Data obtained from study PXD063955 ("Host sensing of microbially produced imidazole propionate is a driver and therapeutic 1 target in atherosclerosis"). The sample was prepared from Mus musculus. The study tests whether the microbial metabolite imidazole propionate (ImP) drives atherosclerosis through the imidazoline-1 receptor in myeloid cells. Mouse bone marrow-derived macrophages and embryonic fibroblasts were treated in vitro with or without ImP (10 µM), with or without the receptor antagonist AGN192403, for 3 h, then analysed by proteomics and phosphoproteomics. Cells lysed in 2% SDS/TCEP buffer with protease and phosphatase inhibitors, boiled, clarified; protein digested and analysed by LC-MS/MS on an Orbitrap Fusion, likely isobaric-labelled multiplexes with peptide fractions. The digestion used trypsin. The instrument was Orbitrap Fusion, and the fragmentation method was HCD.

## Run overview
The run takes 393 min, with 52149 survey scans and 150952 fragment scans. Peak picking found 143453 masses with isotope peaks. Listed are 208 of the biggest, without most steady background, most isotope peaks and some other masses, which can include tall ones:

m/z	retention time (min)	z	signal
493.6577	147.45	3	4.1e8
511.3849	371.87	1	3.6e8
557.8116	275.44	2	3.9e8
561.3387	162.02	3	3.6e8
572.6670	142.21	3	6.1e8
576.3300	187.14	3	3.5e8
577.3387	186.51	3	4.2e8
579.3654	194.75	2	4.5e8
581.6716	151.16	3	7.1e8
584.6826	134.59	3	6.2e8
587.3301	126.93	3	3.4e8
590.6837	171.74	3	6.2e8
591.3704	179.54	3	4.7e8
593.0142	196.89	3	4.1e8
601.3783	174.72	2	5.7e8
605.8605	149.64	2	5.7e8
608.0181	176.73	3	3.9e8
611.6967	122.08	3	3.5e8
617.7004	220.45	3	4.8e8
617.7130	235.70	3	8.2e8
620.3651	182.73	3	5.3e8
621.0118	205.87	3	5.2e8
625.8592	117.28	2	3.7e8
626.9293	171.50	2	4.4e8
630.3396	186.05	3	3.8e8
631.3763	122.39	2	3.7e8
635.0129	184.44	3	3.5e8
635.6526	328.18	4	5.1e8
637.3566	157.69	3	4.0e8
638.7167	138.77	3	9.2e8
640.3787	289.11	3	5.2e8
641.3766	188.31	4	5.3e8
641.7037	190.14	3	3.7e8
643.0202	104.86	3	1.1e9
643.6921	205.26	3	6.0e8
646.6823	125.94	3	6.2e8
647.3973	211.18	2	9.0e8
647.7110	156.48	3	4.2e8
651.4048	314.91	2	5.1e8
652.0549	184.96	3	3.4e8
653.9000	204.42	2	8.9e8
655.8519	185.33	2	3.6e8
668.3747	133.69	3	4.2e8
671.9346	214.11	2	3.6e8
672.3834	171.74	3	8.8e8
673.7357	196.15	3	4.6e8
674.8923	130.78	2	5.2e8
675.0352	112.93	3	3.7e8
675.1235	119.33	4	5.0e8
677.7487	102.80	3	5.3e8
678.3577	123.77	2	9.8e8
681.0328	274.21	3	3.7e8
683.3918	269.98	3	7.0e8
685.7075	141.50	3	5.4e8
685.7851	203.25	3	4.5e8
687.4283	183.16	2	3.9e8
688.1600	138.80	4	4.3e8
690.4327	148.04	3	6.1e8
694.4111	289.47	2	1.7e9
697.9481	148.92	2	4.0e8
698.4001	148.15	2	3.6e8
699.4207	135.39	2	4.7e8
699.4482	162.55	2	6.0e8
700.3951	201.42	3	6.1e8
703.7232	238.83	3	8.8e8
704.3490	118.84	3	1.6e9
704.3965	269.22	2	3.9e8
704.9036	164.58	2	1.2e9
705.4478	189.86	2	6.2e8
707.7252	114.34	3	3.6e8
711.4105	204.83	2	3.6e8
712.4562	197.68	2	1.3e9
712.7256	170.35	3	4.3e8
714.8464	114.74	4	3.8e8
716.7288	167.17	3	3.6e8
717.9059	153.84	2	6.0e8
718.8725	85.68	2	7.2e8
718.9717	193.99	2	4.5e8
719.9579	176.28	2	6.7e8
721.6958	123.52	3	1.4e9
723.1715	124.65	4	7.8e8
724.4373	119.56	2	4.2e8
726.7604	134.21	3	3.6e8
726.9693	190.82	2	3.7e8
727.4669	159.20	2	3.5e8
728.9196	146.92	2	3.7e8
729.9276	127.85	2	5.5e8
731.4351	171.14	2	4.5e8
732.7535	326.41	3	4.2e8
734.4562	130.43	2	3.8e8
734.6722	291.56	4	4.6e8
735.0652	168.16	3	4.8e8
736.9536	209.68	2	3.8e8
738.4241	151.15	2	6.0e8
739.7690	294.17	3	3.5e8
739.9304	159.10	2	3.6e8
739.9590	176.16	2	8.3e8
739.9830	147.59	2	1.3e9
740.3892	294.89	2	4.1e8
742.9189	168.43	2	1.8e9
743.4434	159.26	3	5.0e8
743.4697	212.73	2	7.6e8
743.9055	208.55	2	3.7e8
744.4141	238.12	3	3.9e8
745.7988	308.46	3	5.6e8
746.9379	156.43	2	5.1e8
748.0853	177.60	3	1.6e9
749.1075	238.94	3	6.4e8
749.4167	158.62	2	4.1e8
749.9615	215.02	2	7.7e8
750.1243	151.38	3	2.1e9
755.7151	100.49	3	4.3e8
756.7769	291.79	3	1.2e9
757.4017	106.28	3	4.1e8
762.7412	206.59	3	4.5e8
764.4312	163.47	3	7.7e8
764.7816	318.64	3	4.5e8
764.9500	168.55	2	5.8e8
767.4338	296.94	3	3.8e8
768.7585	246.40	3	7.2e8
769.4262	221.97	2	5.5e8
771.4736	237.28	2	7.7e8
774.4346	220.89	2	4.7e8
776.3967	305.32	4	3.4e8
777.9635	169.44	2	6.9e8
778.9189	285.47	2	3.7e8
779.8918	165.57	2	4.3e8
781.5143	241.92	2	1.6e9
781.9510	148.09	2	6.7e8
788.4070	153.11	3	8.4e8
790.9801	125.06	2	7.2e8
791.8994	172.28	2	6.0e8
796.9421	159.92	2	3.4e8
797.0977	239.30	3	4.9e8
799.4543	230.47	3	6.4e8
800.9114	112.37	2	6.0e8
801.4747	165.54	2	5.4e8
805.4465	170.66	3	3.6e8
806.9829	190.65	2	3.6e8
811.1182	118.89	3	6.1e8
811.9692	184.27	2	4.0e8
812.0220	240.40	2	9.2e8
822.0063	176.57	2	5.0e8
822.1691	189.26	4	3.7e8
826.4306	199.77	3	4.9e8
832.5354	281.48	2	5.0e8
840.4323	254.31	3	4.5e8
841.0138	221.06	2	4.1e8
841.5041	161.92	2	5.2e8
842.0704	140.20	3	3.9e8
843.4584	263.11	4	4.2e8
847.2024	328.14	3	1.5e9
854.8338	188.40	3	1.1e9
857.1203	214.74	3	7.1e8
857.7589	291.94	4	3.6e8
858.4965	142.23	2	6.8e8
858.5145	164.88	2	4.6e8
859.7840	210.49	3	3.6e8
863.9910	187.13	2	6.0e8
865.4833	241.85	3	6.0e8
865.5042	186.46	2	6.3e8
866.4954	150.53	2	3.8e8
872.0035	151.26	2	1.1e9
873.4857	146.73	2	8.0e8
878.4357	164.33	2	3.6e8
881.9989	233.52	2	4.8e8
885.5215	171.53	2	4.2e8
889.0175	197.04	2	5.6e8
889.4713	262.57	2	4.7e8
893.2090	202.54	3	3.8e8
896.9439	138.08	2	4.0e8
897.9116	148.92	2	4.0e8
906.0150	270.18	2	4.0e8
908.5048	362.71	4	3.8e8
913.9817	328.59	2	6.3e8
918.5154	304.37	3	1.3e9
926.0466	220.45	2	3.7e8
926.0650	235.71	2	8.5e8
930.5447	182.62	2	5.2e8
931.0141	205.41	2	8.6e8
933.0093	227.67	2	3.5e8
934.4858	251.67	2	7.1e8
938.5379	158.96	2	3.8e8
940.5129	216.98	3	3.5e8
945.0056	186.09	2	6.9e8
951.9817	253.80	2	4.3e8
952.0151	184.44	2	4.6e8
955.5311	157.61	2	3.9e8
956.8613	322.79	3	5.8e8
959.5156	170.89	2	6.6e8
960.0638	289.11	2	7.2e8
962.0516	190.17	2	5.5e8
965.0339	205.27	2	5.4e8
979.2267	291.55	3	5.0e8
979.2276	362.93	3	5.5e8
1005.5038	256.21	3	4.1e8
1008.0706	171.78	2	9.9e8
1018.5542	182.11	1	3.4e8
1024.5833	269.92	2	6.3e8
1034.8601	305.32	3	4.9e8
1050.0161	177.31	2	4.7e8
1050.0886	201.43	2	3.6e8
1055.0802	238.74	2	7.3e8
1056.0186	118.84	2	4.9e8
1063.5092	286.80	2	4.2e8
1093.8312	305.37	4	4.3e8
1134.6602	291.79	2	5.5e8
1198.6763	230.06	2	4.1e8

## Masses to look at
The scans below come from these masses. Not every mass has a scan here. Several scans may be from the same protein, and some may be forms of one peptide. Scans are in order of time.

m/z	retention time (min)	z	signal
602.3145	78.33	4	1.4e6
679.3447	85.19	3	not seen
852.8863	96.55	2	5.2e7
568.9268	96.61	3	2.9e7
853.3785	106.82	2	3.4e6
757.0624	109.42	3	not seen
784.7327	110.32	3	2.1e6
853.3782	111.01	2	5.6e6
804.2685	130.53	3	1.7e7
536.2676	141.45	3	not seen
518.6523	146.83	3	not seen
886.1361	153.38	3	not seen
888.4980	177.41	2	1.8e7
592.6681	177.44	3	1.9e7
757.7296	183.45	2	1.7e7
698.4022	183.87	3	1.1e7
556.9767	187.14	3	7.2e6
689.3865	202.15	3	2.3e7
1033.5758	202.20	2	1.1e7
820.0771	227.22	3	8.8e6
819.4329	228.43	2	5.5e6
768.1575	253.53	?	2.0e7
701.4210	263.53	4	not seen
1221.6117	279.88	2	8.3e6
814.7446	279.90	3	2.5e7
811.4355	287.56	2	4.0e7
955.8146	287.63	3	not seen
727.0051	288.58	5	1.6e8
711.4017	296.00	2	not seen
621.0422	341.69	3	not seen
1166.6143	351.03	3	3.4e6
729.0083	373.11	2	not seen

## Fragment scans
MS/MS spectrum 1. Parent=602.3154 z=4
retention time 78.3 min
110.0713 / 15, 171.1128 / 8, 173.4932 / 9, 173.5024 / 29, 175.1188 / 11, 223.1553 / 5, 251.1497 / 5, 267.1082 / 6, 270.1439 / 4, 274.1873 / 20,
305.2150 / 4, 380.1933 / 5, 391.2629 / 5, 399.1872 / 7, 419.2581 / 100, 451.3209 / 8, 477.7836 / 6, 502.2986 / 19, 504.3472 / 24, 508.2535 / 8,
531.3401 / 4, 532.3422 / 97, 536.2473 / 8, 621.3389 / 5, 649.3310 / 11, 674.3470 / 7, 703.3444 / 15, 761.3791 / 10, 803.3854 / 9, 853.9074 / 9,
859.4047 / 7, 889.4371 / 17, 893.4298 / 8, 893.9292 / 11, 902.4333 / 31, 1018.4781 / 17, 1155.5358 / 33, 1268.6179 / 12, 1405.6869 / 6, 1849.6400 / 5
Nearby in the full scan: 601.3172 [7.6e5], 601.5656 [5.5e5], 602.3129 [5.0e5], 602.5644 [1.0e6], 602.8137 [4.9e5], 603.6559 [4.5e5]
Marked peaks:
y_1: 175.1188
y_2: 274.1873
y_4: 502.2986
y_6: 674.3470
y_7: 761.3791
y_8: 889.4371
y_9: 1018.4781
y_10: 1155.5358
y_11: 1268.6179
y_12: 1405.6869
y_12++: 703.3444
y_14++: 803.3854
y_15++: 853.9074
y_16++: 902.4333
b_1: 419.2581
b_2: 532.3422
y_16-H2O++: 893.4298
y_16-NH3++: 893.9292
a_1: 391.2629
a_2: 504.3472
int HL-CO: 223.1553
int HL: 251.1497
int EH: 267.1082
int APT: 270.1439
int EHL: 380.1933
int PTAE: 399.1872
int LHEQ: 508.2535
int PTAEH: 536.2473
int PTAEHL: 649.3310
imm. H: 110.0713
whole tag: 305.2150
Best hit: [TMTpro]-NIAPTAEHLHEQSGDVEVR (0.99)

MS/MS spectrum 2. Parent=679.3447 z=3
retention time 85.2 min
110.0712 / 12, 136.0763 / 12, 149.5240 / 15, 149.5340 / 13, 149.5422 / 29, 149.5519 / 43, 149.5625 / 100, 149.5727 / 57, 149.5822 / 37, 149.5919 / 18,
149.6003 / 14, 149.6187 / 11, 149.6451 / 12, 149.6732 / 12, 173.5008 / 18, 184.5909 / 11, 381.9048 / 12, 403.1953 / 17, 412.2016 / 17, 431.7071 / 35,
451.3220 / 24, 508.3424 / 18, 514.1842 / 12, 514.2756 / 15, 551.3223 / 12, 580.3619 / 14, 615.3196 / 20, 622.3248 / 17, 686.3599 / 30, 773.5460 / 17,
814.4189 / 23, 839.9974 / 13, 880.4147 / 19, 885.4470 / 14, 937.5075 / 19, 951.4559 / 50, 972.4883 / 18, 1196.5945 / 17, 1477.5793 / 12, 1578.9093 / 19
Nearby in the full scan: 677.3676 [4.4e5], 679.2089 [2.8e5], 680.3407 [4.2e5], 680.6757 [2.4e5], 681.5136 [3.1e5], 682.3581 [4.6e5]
Marked peaks:
y_6: 514.2756
y_7: 615.3196
y_8: 686.3599
y_9: 814.4189
y_10: 885.4470
y_11: 972.4883
b_3: 622.3248
b_6: 880.4147
b_7: 951.4559
y_14-NH3: 1196.5945
Best hit: [TMTpro]-MGENSGALSAQATAGPGGR (0.99)

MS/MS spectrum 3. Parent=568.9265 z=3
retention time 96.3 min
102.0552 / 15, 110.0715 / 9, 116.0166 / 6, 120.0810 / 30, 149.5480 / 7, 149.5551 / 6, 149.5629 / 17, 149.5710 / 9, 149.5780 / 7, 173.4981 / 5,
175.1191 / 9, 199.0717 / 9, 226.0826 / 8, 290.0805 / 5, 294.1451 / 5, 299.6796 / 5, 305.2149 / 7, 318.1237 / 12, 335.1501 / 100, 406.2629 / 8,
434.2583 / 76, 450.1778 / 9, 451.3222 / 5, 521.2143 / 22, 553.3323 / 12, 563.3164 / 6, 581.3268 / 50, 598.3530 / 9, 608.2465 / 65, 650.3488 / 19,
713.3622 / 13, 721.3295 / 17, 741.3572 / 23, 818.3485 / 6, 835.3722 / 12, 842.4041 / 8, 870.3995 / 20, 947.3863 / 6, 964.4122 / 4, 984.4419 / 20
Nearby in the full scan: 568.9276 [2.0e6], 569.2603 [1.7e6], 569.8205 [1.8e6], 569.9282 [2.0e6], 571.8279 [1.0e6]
Marked peaks:
y_1: 175.1191
y_2: 335.1501
y_3: 450.1778
y_4: 521.2143
y_5: 608.2465
y_6: 721.3295
y_7: 835.3722
y_8: 964.4122
b_1: 434.2583
b_2: 581.3268
b_3: 741.3572
b_4: 870.3995
b_5: 984.4419
y_2-NH3: 318.1237
y_7-NH3: 818.3485
y_8-NH3: 947.3863
b_2-H2O: 563.3164
a_1: 406.2629
a_2: 553.3323
a_3: 713.3622
a_4: 842.4041
int C[Carbamidomethyl]E: 290.0805
imm. E: 102.0552
imm. F: 120.0810
whole tag: 305.2149
Best hit: [TMTpro]-EFC[Carbamidomethyl]ENLSADC[Carbamidomethyl]R (0.99)

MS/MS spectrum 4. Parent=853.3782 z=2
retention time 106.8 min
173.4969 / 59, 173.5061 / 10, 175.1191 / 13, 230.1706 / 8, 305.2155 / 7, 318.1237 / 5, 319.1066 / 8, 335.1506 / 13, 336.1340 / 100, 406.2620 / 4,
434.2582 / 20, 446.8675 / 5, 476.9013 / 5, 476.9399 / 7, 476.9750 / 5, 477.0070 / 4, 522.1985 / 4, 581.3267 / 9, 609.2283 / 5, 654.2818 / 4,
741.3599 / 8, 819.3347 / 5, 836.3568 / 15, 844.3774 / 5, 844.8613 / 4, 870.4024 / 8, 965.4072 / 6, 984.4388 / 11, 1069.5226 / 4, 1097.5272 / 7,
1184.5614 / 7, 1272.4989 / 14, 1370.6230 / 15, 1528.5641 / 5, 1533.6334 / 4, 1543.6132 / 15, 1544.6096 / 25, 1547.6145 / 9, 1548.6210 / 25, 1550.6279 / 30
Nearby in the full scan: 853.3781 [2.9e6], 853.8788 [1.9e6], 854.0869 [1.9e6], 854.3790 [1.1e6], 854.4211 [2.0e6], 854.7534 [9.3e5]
Marked peaks: none made
Best hit: no peptide assigned

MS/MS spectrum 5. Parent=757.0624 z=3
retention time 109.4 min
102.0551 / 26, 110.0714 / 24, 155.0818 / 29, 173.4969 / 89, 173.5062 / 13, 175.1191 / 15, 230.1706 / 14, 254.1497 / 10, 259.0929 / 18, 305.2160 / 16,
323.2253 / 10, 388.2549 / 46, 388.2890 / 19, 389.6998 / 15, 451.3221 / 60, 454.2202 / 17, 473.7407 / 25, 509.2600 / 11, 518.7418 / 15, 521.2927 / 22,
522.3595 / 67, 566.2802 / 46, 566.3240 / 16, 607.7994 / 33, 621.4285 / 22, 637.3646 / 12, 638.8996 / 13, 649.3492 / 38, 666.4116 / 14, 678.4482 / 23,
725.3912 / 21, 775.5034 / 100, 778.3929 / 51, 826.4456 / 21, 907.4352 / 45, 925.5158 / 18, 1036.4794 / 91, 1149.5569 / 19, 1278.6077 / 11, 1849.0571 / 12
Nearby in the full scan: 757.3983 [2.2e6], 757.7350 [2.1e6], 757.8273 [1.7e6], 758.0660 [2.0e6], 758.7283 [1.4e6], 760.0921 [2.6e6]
Marked peaks:
y_1: 451.3221
y_2: 522.3595
y_3: 621.4285
y_4: 678.4482
y_5: 775.5034
y_5++: 388.2549
b_2: 521.2927
b_3: 649.3492
b_4: 778.3929
b_5: 907.4352
b_6: 1036.4794
b_7: 1149.5569
b_8: 1278.6077
int PG: 155.0818
int PGV: 254.1497
int EE: 259.0929
imm. E: 102.0551
whole tag: 305.2160
Best hit: [TMTpro]-SEQEEELESEPGVAK[TMTpro] (0.99)
Looks chimeric with: [TMTpro]-FNAHGDANTIVC[Carbamidomethyl]NTK[TMTpro], charge 3, m/z 757.40; its peaks: b_2 566.3240, b_3 637.3646, y_3 666.4116, y_4 826.4456, y_5 925.5158

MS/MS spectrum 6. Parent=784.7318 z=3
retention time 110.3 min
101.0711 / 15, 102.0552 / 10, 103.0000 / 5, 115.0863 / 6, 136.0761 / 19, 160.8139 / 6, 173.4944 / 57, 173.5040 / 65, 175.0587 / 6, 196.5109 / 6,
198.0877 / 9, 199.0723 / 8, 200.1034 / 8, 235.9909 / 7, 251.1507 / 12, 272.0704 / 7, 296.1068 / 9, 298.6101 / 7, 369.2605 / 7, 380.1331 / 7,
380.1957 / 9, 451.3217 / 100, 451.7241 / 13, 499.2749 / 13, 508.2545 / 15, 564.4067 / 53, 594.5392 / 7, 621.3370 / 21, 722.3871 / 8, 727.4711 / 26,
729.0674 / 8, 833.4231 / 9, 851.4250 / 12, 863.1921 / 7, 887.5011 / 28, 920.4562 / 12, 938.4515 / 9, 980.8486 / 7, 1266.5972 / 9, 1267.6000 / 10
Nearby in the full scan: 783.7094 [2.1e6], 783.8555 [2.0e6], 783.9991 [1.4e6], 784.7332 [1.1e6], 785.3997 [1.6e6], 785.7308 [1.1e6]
Marked peaks:
y_1: 451.3217
y_2: 564.4067
y_3: 727.4711
y_4: 887.5011
b_2: 251.1507
b_3: 380.1957
b_4: 508.2545
b_5: 621.3370
b_6: 722.3871
b_7: 851.4250
b_8: 938.4515
b_11: 1266.5972
b_7-H2O: 833.4231
b_8-H2O: 920.4562
int QA: 200.1034
imm. Q: 101.0711
imm. E: 102.0552
imm. Y: 136.0761
b_11 isotope: 1267.6000
Best hit: LHEQLTESEQAAQC[Carbamidomethyl]YIK[TMTpro] (0.99)

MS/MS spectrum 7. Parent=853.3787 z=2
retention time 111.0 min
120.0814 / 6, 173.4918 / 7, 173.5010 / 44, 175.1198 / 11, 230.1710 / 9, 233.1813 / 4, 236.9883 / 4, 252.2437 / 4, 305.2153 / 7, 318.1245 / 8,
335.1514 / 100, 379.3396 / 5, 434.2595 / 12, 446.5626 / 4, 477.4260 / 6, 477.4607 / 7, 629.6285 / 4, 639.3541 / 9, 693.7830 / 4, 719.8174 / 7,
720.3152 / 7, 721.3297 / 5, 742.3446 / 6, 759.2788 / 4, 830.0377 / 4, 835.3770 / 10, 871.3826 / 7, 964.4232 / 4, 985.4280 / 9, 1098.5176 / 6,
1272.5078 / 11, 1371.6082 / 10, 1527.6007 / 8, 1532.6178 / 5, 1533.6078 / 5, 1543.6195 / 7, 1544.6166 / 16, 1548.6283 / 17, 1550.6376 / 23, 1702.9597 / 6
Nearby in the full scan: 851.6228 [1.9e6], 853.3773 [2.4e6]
Marked peaks: none made
Best hit: unknown

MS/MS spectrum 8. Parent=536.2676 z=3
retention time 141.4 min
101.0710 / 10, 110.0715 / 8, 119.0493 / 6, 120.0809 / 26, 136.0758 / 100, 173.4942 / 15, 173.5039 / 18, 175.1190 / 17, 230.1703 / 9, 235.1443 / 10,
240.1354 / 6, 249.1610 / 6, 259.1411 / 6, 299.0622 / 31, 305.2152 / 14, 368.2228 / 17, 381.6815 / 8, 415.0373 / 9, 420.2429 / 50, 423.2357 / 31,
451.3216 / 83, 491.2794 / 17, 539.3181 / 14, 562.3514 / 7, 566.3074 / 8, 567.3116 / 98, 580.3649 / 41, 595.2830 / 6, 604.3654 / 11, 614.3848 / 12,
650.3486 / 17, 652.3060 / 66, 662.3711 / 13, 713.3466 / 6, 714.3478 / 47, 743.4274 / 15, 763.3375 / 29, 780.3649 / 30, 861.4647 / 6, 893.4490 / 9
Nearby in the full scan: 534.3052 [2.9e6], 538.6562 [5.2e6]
Marked peaks:
y_1: 175.1190
y_3: 423.2357
y_5: 595.2830
y_6: 652.3060
y_7: 780.3649
y_8: 893.4490
b_1: 420.2429
b_2: 567.3116
b_3: 714.3478
y_2-NH3: 259.1411
y_7-NH3: 763.3375
y_7-H2O++: 381.6815
b_3-CH4SO: 650.3486
a_2: 539.3181
imm. Q: 101.0710
imm. F: 120.0809
whole tag: 305.2152
Best hit: [TMTpro]-DFM[Oxidation]IQGGDFTR (0.99)

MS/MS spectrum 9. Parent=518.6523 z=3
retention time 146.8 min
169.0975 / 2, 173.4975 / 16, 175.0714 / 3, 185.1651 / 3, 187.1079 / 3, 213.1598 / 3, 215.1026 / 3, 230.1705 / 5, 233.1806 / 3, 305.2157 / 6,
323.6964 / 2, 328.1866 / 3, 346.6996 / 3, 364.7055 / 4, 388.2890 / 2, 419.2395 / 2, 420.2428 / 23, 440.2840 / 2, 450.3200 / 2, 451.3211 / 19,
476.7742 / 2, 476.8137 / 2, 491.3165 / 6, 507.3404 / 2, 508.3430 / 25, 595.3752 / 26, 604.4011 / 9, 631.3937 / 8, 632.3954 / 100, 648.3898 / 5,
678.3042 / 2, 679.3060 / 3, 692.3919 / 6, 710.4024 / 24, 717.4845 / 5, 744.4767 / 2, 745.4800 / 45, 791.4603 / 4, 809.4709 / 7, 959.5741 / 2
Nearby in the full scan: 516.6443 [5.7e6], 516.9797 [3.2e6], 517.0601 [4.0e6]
Marked peaks:
y_1: 451.3211
y_2: 508.3430
y_3: 595.3752
y_4: 710.4024
y_5: 809.4709
b_1: 420.2428
b_3: 632.3954
b_4: 745.4800
b_6: 959.5741
y_4-H2O: 692.3919
y_4-H2O++: 346.6996
y_5-H2O: 791.4603
a_2: 491.3165
a_3: 604.4011
a_4: 717.4845
int VI-CO: 185.1651
int VD-CO: 187.1079
int VI: 213.1598
int VD: 215.1026
int IVD: 328.1866
whole tag: 305.2157
Best hit: [TMTpro]-DVIIVDSGK[TMTpro] (0.99)

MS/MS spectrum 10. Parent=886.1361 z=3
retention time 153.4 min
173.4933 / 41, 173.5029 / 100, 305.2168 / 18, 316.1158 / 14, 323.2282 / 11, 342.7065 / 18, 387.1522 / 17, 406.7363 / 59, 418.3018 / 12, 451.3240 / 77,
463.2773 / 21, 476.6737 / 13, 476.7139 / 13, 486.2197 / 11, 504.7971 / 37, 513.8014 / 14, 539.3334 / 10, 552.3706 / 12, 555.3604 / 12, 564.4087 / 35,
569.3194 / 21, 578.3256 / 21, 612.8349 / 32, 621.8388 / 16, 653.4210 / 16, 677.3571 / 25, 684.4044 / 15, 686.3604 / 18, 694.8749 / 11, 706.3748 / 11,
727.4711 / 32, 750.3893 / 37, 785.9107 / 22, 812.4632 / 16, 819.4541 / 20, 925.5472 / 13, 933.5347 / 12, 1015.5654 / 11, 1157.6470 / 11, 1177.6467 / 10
Against scan 6, this peptide measures about 304.21 Da heavier. Recurring here: scan 6's y_1, y_2 and y_3. Moved by the same mass: that scan's b_2 to 555.3604, b_3 to 684.4044, b_4 to 812.4632, b_5 to 925.5472.
Marked peaks:
y_1: 451.3240
y_2: 564.4087
y_3: 727.4711
y_5: 1015.5654
y_7: 1157.6470
b_1: 418.3018
b_2: 555.3604
b_3: 684.4044
b_3++: 342.7065
b_4: 812.4632
b_4++: 406.7363
b_5: 925.5472
b_5++: 463.2773
b_6++: 513.8014
b_7++: 578.3256
b_8++: 621.8388
b_9++: 686.3604
b_10++: 750.3893
b_11++: 785.9107
b_6-H2O++: 504.7971
b_7-H2O++: 569.3194
b_8-H2O++: 612.8349
b_9-H2O++: 677.3571
whole tag: 305.2168
Best hit: [TMTpro]-LHEQLTESEQAAQC[Carbamidomethyl]YIK[TMTpro] (0.99)

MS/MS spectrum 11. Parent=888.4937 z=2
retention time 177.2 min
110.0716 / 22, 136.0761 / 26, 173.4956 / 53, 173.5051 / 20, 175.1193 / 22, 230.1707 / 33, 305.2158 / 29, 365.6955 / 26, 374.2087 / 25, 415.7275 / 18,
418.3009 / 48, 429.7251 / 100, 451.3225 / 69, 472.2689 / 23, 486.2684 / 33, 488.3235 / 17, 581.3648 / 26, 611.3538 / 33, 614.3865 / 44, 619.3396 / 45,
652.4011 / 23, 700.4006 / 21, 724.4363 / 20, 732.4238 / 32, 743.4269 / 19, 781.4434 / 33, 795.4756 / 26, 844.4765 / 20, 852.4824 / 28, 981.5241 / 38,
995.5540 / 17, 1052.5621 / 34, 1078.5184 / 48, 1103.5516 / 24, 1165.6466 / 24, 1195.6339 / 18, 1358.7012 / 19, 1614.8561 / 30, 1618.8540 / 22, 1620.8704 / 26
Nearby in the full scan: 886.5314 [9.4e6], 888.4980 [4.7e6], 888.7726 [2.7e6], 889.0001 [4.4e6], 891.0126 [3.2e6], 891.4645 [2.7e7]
Marked peaks:
y_1: 451.3225
y_2: 611.3538
y_3: 724.4363
y_4: 795.4756
y_6: 995.5540
y_8: 1195.6339
y_9: 1358.7012
b_1: 418.3009
b_2: 581.3648
b_3: 652.4011
b_4: 781.4434
b_5: 852.4824
b_6: 981.5241
b_7: 1052.5621
b_8: 1165.6466
imm. Y: 136.0761
whole tag: 305.2158
Best hit: [TMTpro]-LYAEAEALC[Carbamidomethyl]K[TMTpro] (0.99)

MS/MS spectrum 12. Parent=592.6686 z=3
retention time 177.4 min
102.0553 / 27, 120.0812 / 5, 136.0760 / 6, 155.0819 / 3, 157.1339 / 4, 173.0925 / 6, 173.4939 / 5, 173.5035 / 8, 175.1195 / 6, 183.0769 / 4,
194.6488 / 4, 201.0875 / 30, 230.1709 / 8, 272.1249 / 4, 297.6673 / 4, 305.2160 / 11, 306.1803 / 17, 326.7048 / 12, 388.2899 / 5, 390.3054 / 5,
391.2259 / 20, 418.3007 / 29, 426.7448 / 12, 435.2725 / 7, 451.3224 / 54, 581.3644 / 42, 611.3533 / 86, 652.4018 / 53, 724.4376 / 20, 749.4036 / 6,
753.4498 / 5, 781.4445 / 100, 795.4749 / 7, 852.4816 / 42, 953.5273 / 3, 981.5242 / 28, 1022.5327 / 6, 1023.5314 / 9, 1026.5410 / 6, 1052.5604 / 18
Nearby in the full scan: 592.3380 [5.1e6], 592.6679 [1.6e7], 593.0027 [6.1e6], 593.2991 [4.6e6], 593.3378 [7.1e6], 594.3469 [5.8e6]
The same neutral mass as scan 11, in a different charge state and at about the same time. Recurring here: that scan's b_4, b_5, b_6, b_7, y_1, y_2, y_3 and y_4.
Marked peaks:
y_1: 451.3224
y_2: 611.3533
y_2++: 306.1803
y_3: 724.4376
y_4: 795.4749
b_1: 418.3007
b_2: 581.3644
b_3: 652.4018
b_4: 781.4445
b_5: 852.4816
b_6: 981.5242
b_7: 1052.5604
y_2-NH3++: 297.6673
a_1: 390.3054
a_4: 753.4498
a_6: 953.5273
int AE-CO: 173.0925
int AE-H2O: 183.0769
int AE: 201.0875
int AEA: 272.1249
imm. E: 102.0553
imm. Y: 136.0760
whole tag: 305.2160
Best hit: [TMTpro]-LYAEAEALC[Carbamidomethyl]K[TMTpro] (0.99)

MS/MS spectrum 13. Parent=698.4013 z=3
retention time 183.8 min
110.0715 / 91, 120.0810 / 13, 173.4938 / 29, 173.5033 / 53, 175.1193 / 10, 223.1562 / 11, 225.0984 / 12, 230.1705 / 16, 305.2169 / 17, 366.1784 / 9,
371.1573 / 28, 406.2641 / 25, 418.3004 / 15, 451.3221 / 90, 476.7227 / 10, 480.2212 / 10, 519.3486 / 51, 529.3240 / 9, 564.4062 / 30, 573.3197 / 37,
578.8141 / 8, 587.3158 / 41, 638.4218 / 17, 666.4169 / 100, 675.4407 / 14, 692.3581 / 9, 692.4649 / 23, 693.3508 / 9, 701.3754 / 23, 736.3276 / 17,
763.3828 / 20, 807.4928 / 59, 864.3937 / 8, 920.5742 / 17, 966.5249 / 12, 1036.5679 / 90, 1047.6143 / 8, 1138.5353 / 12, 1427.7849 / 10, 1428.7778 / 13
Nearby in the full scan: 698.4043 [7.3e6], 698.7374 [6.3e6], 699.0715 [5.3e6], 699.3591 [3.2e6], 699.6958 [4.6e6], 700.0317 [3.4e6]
Marked peaks:
y_1: 451.3221
y_2: 564.4062
y_3: 692.4649
y_4: 807.4928
y_5: 920.5742
y_6++: 529.3240
y_10: 1427.7849
b_1: 406.2641
b_2: 519.3486
b_3: 666.4169
b_7: 1036.5679
b_8++: 587.3158
b_10++: 701.3754
y_3-NH3: 675.4407
a_3: 638.4218
int DHI: 366.1784
int PGTD: 371.1573
imm. H: 110.0715
imm. F: 120.0810
whole tag: 305.2169
y_10 isotope: 1428.7778
Best hit: [TMTpro]-TLFPGTDHIDQLK[TMTpro] (0.99)

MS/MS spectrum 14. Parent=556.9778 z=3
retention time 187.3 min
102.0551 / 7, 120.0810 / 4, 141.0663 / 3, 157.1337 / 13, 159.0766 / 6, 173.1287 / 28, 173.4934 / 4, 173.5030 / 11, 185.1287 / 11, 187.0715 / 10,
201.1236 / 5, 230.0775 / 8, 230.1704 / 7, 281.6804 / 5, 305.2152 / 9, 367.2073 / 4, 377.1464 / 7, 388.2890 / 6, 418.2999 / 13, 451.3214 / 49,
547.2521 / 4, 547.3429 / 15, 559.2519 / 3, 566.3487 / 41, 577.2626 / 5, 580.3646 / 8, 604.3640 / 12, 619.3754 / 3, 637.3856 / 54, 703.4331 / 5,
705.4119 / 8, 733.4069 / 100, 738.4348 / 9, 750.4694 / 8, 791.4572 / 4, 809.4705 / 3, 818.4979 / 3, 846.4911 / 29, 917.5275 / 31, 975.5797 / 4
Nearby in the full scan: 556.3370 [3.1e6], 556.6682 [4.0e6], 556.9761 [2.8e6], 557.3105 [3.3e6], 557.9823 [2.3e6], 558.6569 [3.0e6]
Marked peaks:
y_1: 451.3214
y_2: 580.3646
y_3: 637.3856
y_4: 738.4348
y_5: 809.4705
b_2: 201.1236
b_5: 577.2626
y_2-H2O++: 281.6804
y_3-H2O: 619.3754
y_5-H2O: 791.4572
y_7-H2O: 975.5797
b_5-H2O: 559.2519
a_2: 173.1287
int DNF: 377.1464
imm. E: 102.0551
imm. F: 120.0810
whole tag: 305.2152
Best hit: TVDNFVALATGEK[TMTpro] (0.99)

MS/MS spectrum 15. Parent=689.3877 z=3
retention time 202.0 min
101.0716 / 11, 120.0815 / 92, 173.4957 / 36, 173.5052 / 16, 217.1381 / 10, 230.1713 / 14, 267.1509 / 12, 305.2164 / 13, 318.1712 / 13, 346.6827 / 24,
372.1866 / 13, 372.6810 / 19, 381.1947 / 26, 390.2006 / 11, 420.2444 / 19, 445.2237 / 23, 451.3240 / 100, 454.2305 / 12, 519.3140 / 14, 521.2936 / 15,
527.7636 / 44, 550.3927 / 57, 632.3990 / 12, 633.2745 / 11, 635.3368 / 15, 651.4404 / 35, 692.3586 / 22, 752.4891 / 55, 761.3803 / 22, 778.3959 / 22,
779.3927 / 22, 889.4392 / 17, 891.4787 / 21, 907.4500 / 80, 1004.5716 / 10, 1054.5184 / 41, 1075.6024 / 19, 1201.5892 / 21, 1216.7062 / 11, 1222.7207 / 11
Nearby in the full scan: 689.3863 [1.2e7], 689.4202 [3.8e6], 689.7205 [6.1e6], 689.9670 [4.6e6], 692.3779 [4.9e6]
Marked peaks:
y_1: 451.3240
y_2: 550.3927
y_3: 651.4404
y_4: 752.4891
b_1: 420.2444
b_2: 521.2936
b_3: 635.3368
b_4: 692.3586
b_5: 779.3927
b_6: 907.4500
b_7: 1054.5184
b_8: 1201.5892
b_5-H2O: 761.3803
b_6-H2O: 889.4392
imm. Q: 101.0716
imm. F: 120.0815
whole tag: 305.2164
Best hit: [TMTpro]-DTNGSQFFITTVK[TMTpro] (0.99)

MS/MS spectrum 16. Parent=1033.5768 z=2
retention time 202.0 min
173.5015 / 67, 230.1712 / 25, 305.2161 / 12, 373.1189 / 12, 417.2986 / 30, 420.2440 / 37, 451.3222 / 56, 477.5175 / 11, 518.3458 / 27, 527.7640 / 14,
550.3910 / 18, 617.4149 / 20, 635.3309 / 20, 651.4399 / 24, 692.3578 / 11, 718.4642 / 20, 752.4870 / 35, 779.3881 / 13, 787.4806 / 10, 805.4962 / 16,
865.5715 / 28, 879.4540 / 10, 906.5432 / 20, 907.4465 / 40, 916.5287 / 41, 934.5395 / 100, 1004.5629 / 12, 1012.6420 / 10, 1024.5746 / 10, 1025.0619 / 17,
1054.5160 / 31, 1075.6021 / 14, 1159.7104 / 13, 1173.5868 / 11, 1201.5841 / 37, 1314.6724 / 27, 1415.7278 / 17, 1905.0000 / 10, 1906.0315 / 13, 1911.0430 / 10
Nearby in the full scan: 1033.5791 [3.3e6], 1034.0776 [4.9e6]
The same neutral mass as scan 15, at another charge and at about the same time. Shared peaks include scan 15's b_5, b_6, b_7, b_8, y_1, y_2, y_3 and y_4.
Marked peaks:
y_1: 451.3222
y_2: 550.3910
y_3: 651.4399
y_4: 752.4870
y_5: 865.5715
y_6: 1012.6420
y_7: 1159.7104
b_1: 420.2440
b_3: 635.3309
b_4: 692.3578
b_5: 779.3881
b_6: 907.4465
b_7: 1054.5160
b_8: 1201.5841
b_9: 1314.6724
b_10: 1415.7278
a_6: 879.4540
a_8: 1173.5868
precursor-H2O++: 1024.5746
precursor-NH3++: 1025.0619
whole tag: 305.2161
Best hit: [TMTpro]-DTNGSQFFITTVK[TMTpro] (0.99)

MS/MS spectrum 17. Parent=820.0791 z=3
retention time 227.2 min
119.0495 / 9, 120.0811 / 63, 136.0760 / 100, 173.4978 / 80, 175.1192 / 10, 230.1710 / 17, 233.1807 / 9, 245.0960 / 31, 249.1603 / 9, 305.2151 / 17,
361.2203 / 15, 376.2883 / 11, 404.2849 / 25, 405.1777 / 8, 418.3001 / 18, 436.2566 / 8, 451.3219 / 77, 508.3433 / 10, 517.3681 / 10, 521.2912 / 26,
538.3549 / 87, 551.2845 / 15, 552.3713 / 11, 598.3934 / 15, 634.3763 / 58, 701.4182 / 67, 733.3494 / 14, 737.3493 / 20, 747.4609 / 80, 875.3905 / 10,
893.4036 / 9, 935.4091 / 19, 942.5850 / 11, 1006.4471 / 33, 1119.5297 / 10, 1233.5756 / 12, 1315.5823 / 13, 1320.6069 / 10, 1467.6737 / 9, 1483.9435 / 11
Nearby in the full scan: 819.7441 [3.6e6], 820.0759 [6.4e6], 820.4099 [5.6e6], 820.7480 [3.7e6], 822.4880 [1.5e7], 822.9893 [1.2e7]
Marked peaks:
y_1: 175.1192
y_3: 361.2203
y_6: 733.3494
y_8: 935.4091
y_9: 1006.4471
y_10: 1119.5297
y_11: 1233.5756
y_12: 1320.6069
y_13: 1467.6737
b_2: 521.2912
b_3: 634.3763
b_4: 747.4609
imm. F: 120.0811
whole tag: 305.2151
Best hit: [TMTpro]-SEIIPM[Oxidation]FSNLASDEQDSVR (0.99)

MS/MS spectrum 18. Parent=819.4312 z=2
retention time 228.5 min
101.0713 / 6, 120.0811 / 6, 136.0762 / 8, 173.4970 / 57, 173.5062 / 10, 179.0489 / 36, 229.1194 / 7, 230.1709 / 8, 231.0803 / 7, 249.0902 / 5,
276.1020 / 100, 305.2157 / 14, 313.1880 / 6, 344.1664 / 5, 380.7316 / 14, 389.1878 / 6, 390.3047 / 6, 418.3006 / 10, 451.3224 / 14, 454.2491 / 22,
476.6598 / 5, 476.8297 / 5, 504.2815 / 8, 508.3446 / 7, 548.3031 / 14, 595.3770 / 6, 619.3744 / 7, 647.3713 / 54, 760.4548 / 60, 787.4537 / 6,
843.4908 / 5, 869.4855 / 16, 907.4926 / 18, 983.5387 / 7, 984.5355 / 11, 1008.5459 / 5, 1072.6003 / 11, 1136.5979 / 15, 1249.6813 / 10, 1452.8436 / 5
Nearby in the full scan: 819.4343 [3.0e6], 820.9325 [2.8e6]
Marked peaks:
y_1: 179.0489
y_2: 276.1020
y_3: 389.1878
b_2: 548.3031
b_3: 647.3713
b_4: 760.4548
b_5: 907.4926
b_6: 1008.5459
b_7: 1136.5979
b_8: 1249.6813
b_5-CH4SO: 843.4908
b_7-CH4SO: 1072.6003
a_3: 619.3744
int M[Oxidation]T-H2O: 231.0803
int M[Oxidation]T: 249.0902
imm. Q: 101.0713
whole tag: 305.2157
Best hit: [TMTpro]-ENVIM[Oxidation]TQILPC[Carbamidomethyl] (0.99)

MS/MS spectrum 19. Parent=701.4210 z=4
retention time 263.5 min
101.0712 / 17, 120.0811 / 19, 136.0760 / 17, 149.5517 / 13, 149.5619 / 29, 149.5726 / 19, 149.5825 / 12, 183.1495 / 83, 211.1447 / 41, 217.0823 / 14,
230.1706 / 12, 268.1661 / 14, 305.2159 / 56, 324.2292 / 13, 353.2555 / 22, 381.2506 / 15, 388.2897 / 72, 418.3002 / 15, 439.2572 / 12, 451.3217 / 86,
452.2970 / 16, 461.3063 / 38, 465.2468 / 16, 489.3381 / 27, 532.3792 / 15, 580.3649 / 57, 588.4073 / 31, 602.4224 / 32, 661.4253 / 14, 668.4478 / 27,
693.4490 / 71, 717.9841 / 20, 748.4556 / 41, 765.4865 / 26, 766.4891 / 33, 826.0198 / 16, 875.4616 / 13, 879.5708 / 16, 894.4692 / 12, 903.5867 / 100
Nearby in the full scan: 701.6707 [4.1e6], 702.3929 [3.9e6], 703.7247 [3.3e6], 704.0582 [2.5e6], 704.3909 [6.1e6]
Marked peaks:
y_1: 451.3217
y_2: 580.3649
y_3: 693.4490
y_5: 903.5867
y_5++: 452.2970
y_6++: 668.4478
y_7++: 717.9841
y_9++: 826.0198
b_3: 268.1661
b_4: 381.2506
a_4: 353.2555
int PIL: 324.2292
int PILD: 439.2572
int EVK[TMTpro]: 661.4253
int SEVK[TMTpro]: 748.4556
imm. Q: 101.0712
whole tag: 305.2159
Best hit: IGPILDNSTLQSEVK[TMTpro]PILEK[TMTpro] (0.90)

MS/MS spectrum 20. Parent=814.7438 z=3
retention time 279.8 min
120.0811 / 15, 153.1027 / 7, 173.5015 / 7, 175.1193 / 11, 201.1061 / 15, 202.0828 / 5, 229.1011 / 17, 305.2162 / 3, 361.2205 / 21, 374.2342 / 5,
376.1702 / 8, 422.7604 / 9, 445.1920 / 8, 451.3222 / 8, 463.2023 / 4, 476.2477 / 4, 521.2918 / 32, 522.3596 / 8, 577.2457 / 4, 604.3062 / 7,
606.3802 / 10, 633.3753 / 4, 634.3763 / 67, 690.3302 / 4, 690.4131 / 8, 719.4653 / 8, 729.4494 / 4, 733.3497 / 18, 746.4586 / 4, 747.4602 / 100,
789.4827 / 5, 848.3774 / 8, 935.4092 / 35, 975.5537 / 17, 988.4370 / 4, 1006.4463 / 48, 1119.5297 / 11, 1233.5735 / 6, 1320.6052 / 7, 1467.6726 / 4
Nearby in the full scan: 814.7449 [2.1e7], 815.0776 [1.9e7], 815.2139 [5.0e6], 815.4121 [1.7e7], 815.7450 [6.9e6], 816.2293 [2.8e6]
Relative to scan 17, this peptide measures about 16.01 Da lighter. Recurring here: scan 17's y_3, y_6, y_8, y_9, y_10, y_11, y_12 and y_13.
Marked peaks:
y_1: 175.1193
y_3: 361.2205
y_4: 476.2477
y_5: 604.3062
y_6: 733.3497
y_7: 848.3774
y_8: 935.4092
y_9: 1006.4463
y_10: 1119.5297
y_11: 1233.5735
y_12: 1320.6052
y_13: 1467.6726
b_2: 521.2918
b_3: 634.3763
b_4: 747.4602
b_6: 975.5537
y_9-H2O: 988.4370
b_4-H2O: 729.4494
a_3: 606.3802
a_4: 719.4653
int PM-CO: 201.1061
int SN: 202.0828
int PM: 229.1011
int PMF: 376.1702
int PMFS: 463.2023
int PMFSN: 577.2457
int PMFSNL: 690.3302
imm. F: 120.0811
whole tag: 305.2162
Best hit: [TMTpro]-SEIIPMFSNLASDEQDSVR (0.99)

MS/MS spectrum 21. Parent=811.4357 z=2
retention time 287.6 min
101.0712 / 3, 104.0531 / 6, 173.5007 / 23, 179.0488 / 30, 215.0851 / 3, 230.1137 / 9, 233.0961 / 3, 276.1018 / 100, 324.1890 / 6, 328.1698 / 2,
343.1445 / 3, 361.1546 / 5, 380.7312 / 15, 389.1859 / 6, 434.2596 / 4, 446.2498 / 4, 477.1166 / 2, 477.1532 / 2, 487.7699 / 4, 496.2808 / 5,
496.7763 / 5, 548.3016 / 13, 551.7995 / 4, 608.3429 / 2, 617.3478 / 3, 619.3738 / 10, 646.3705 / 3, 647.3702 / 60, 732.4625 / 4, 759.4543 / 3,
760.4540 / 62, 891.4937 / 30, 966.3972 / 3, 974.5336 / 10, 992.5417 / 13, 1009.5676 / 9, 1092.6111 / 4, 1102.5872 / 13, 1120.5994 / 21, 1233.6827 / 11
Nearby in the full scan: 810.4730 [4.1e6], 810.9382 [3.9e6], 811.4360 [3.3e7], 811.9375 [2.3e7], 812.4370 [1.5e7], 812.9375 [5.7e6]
Compared with scan 18, the neutral mass is about 15.99 Da lighter. Shared peaks include scan 18's b_2, b_3, b_4, y_1, y_2 and y_3. Moved by the same mass: scan 18's b_5 to 891.4937, b_6 to 992.5417, b_7 to 1120.5994, b_8 to 1233.6827.
Marked peaks:
y_1: 179.0488
y_2: 276.1018
y_3: 389.1859
b_1: 434.2596
b_2: 548.3016
b_3: 647.3702
b_4: 760.4540
b_5: 891.4937
b_6: 992.5417
b_7: 1120.5994
b_8: 1233.6827
b_6-H2O: 974.5336
b_7-H2O: 1102.5872
a_3: 619.3738
a_4: 732.4625
a_7: 1092.6111
int MT-H2O: 215.0851
int TQ: 230.1137
int MT: 233.0961
int MTQ-H2O: 343.1445
int MTQ: 361.1546
imm. Q: 101.0712
imm. M: 104.0531
Best hit: [TMTpro]-ENVIMTQILPC[Carbamidomethyl] (0.99)

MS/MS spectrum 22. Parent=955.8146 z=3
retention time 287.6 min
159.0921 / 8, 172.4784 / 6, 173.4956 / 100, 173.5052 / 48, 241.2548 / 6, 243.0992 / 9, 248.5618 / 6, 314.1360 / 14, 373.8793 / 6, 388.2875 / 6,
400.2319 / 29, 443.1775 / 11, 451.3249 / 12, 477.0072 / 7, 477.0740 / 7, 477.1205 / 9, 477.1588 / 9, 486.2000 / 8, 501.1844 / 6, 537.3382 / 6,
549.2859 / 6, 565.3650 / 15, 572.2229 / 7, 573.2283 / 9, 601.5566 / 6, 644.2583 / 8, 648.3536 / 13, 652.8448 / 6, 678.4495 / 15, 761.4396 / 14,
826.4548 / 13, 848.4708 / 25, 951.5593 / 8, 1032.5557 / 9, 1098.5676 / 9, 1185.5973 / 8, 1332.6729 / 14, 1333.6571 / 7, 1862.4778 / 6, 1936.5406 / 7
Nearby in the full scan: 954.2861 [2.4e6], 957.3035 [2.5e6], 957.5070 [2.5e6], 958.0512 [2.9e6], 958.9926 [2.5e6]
Marked peaks:
y_4: 400.2319
y_8: 826.4548
y_11: 1098.5676
y_12: 1185.5973
y_13: 1332.6729
b_2: 549.2859
b_3: 648.3536
b_4: 761.4396
b_5: 848.4708
b_7: 1032.5557
b_9: 1333.6571
int PSWD: 486.2000
int PSWDS: 573.2283
imm. W: 159.0921
Best hit: [TMTpro]-DEVLSPSWDSLFSGSQGQLQPGAR (0.90)

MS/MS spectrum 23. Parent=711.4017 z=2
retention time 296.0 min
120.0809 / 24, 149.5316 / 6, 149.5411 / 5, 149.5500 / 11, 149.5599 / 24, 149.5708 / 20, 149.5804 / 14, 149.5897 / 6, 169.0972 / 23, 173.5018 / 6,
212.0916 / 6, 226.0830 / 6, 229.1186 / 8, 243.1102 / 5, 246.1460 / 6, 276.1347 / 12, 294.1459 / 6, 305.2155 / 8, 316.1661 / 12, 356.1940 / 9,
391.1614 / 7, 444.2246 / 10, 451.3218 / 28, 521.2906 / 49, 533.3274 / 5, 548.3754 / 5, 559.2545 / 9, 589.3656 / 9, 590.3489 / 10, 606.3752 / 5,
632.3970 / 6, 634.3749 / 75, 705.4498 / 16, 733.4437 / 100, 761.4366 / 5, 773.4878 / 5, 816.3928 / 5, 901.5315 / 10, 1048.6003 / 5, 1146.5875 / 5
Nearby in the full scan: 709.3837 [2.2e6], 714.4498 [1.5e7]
Marked peaks:
y_2: 246.1460
b_2: 521.2906
b_3: 634.3749
b_4: 733.4437
b_6: 901.5315
b_7: 1048.6003
y_2-NH3: 229.1186
y_3-H2O: 356.1940
a_3: 606.3752
a_4: 705.4498
int PA: 169.0972
int QN: 243.1102
int FQ: 276.1347
int PAF: 316.1661
int PAFQ: 444.2246
imm. F: 120.0809
whole tag: 305.2155
Best hit: [TMTpro]-TDLVPAFQNL (0.99)

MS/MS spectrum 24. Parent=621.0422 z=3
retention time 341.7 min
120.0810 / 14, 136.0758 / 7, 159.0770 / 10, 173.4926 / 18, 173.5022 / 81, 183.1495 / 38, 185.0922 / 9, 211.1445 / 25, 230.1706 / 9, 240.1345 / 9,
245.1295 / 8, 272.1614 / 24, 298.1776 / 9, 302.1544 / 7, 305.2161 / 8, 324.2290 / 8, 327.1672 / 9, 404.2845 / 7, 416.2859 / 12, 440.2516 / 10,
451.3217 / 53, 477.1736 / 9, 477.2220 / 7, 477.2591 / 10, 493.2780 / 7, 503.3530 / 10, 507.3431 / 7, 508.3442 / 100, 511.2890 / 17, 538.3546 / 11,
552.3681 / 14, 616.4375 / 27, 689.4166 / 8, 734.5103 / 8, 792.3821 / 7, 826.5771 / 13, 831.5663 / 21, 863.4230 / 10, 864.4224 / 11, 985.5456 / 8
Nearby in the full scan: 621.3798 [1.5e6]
Marked peaks:
y_1: 451.3217
y_2: 508.3442
y_4: 734.5103
y_5: 831.5663
y_5++: 416.2859
b_2: 159.0770
b_3: 272.1614
y_7-H2O++: 507.3431
b_6-H2O: 511.2890
int LSP: 298.1776
int IMG: 302.1544
int PIL: 324.2290
whole tag: 305.2161
Best hit: SALASVIMGLSPILGK[TMTpro] (0.90)

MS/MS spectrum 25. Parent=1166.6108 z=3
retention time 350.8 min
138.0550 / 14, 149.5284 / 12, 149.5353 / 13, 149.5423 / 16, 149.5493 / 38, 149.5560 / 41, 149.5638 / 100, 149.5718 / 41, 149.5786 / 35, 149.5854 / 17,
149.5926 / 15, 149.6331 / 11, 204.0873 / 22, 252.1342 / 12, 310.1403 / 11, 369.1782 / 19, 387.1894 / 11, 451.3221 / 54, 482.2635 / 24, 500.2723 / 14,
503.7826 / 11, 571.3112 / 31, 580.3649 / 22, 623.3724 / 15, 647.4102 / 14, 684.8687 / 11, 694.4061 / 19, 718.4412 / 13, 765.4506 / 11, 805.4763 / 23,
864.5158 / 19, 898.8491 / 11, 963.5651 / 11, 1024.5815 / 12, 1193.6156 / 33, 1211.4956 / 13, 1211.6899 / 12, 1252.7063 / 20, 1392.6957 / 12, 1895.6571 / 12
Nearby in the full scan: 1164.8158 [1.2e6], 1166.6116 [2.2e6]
Marked peaks: none made
Best hit: unknown

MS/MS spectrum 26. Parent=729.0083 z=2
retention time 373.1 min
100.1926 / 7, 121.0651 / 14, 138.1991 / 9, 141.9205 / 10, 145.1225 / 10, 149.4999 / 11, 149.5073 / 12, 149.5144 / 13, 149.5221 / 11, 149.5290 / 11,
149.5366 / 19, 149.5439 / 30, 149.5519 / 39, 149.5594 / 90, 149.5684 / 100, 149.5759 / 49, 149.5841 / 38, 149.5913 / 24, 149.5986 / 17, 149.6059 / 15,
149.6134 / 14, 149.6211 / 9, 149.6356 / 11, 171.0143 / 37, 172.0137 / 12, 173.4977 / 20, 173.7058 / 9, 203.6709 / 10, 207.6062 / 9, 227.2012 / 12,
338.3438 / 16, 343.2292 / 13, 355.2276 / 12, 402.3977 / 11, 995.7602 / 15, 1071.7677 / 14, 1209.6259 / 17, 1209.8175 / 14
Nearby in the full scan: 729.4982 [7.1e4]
Marked peaks: none made
Best hit: unknown

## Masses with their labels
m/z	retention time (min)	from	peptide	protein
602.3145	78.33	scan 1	[TMTpro]-NIAPTAEHLHEQSGDVEVR	Atad2
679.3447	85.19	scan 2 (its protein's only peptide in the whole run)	[TMTpro]-MGENSGALSAQATAGPGGR	Runx3 (rests on one peptide)
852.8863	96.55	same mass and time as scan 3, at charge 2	[TMTpro]-EFC[Carbamidomethyl]ENLSADC[Carbamidomethyl]R	Ppp2r1a
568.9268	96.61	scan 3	[TMTpro]-EFC[Carbamidomethyl]ENLSADC[Carbamidomethyl]R	Ppp2r1a
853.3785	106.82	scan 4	unknown	-
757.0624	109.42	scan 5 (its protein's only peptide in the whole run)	[TMTpro]-SEQEEELESEPGVAK[TMTpro]	Mtres1 (rests on one peptide)
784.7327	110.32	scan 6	LHEQLTESEQAAQC[Carbamidomethyl]YIK[TMTpro]	Cdc23
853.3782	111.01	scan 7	unknown	-
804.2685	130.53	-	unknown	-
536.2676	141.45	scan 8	[TMTpro]-DFM[Oxidation]IQGGDFTR	Ppib
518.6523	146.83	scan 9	[TMTpro]-DVIIVDSGK[TMTpro]	Ppib
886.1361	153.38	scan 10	[TMTpro]-LHEQLTESEQAAQC[Carbamidomethyl]YIK[TMTpro]	Cdc23
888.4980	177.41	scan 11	[TMTpro]-LYAEAEALC[Carbamidomethyl]K[TMTpro]	Brox
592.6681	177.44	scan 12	[TMTpro]-LYAEAEALC[Carbamidomethyl]K[TMTpro]	Brox
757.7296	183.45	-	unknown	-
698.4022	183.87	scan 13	[TMTpro]-TLFPGTDHIDQLK[TMTpro]	Mapk14
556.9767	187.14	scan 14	TVDNFVALATGEK[TMTpro]	Ppib
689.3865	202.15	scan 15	[TMTpro]-DTNGSQFFITTVK[TMTpro]	Ppib
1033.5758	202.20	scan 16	[TMTpro]-DTNGSQFFITTVK[TMTpro]	Ppib
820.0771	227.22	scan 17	[TMTpro]-SEIIPM[Oxidation]FSNLASDEQDSVR	Ppp2r1a
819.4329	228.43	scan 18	[TMTpro]-ENVIM[Oxidation]TQILPC[Carbamidomethyl]	Ppp2r1a
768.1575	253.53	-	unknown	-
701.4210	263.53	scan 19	IGPILDNSTLQSEVK[TMTpro]PILEK[TMTpro]	Ppp2r1a
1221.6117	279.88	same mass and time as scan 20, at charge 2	[TMTpro]-SEIIPMFSNLASDEQDSVR	Ppp2r1a
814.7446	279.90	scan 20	[TMTpro]-SEIIPMFSNLASDEQDSVR	Ppp2r1a
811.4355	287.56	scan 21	[TMTpro]-ENVIMTQILPC[Carbamidomethyl]	Ppp2r1a
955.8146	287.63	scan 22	[TMTpro]-DEVLSPSWDSLFSGSQGQLQPGAR	Col18a1
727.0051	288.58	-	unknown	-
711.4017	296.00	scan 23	[TMTpro]-TDLVPAFQNL	Ppp2r1a
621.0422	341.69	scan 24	SALASVIMGLSPILGK[TMTpro]	Ppp2r1a
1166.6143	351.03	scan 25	unknown	-
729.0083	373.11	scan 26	unknown	-

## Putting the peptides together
- Scans 3, 17, 18, 19, 20, 21, 23 and 24: 6 peptides of Serine/threonine-protein phosphatase 2A 65 kDa regulatory subunit A alpha isoform (Ppp2r1a, Q76MZ3). These scans cover residues 203-221, 281-290, 308-329, 343-358 and 547-566 of its 589 residues.
- Scans 8, 9, 14, 15 and 16: 4 peptides of Peptidyl-prolyl cis-trans isomerase B (Ppib, P24369). These scans cover residues 72-84, 99-109, 146-158 and 196-204 of its 216 residues.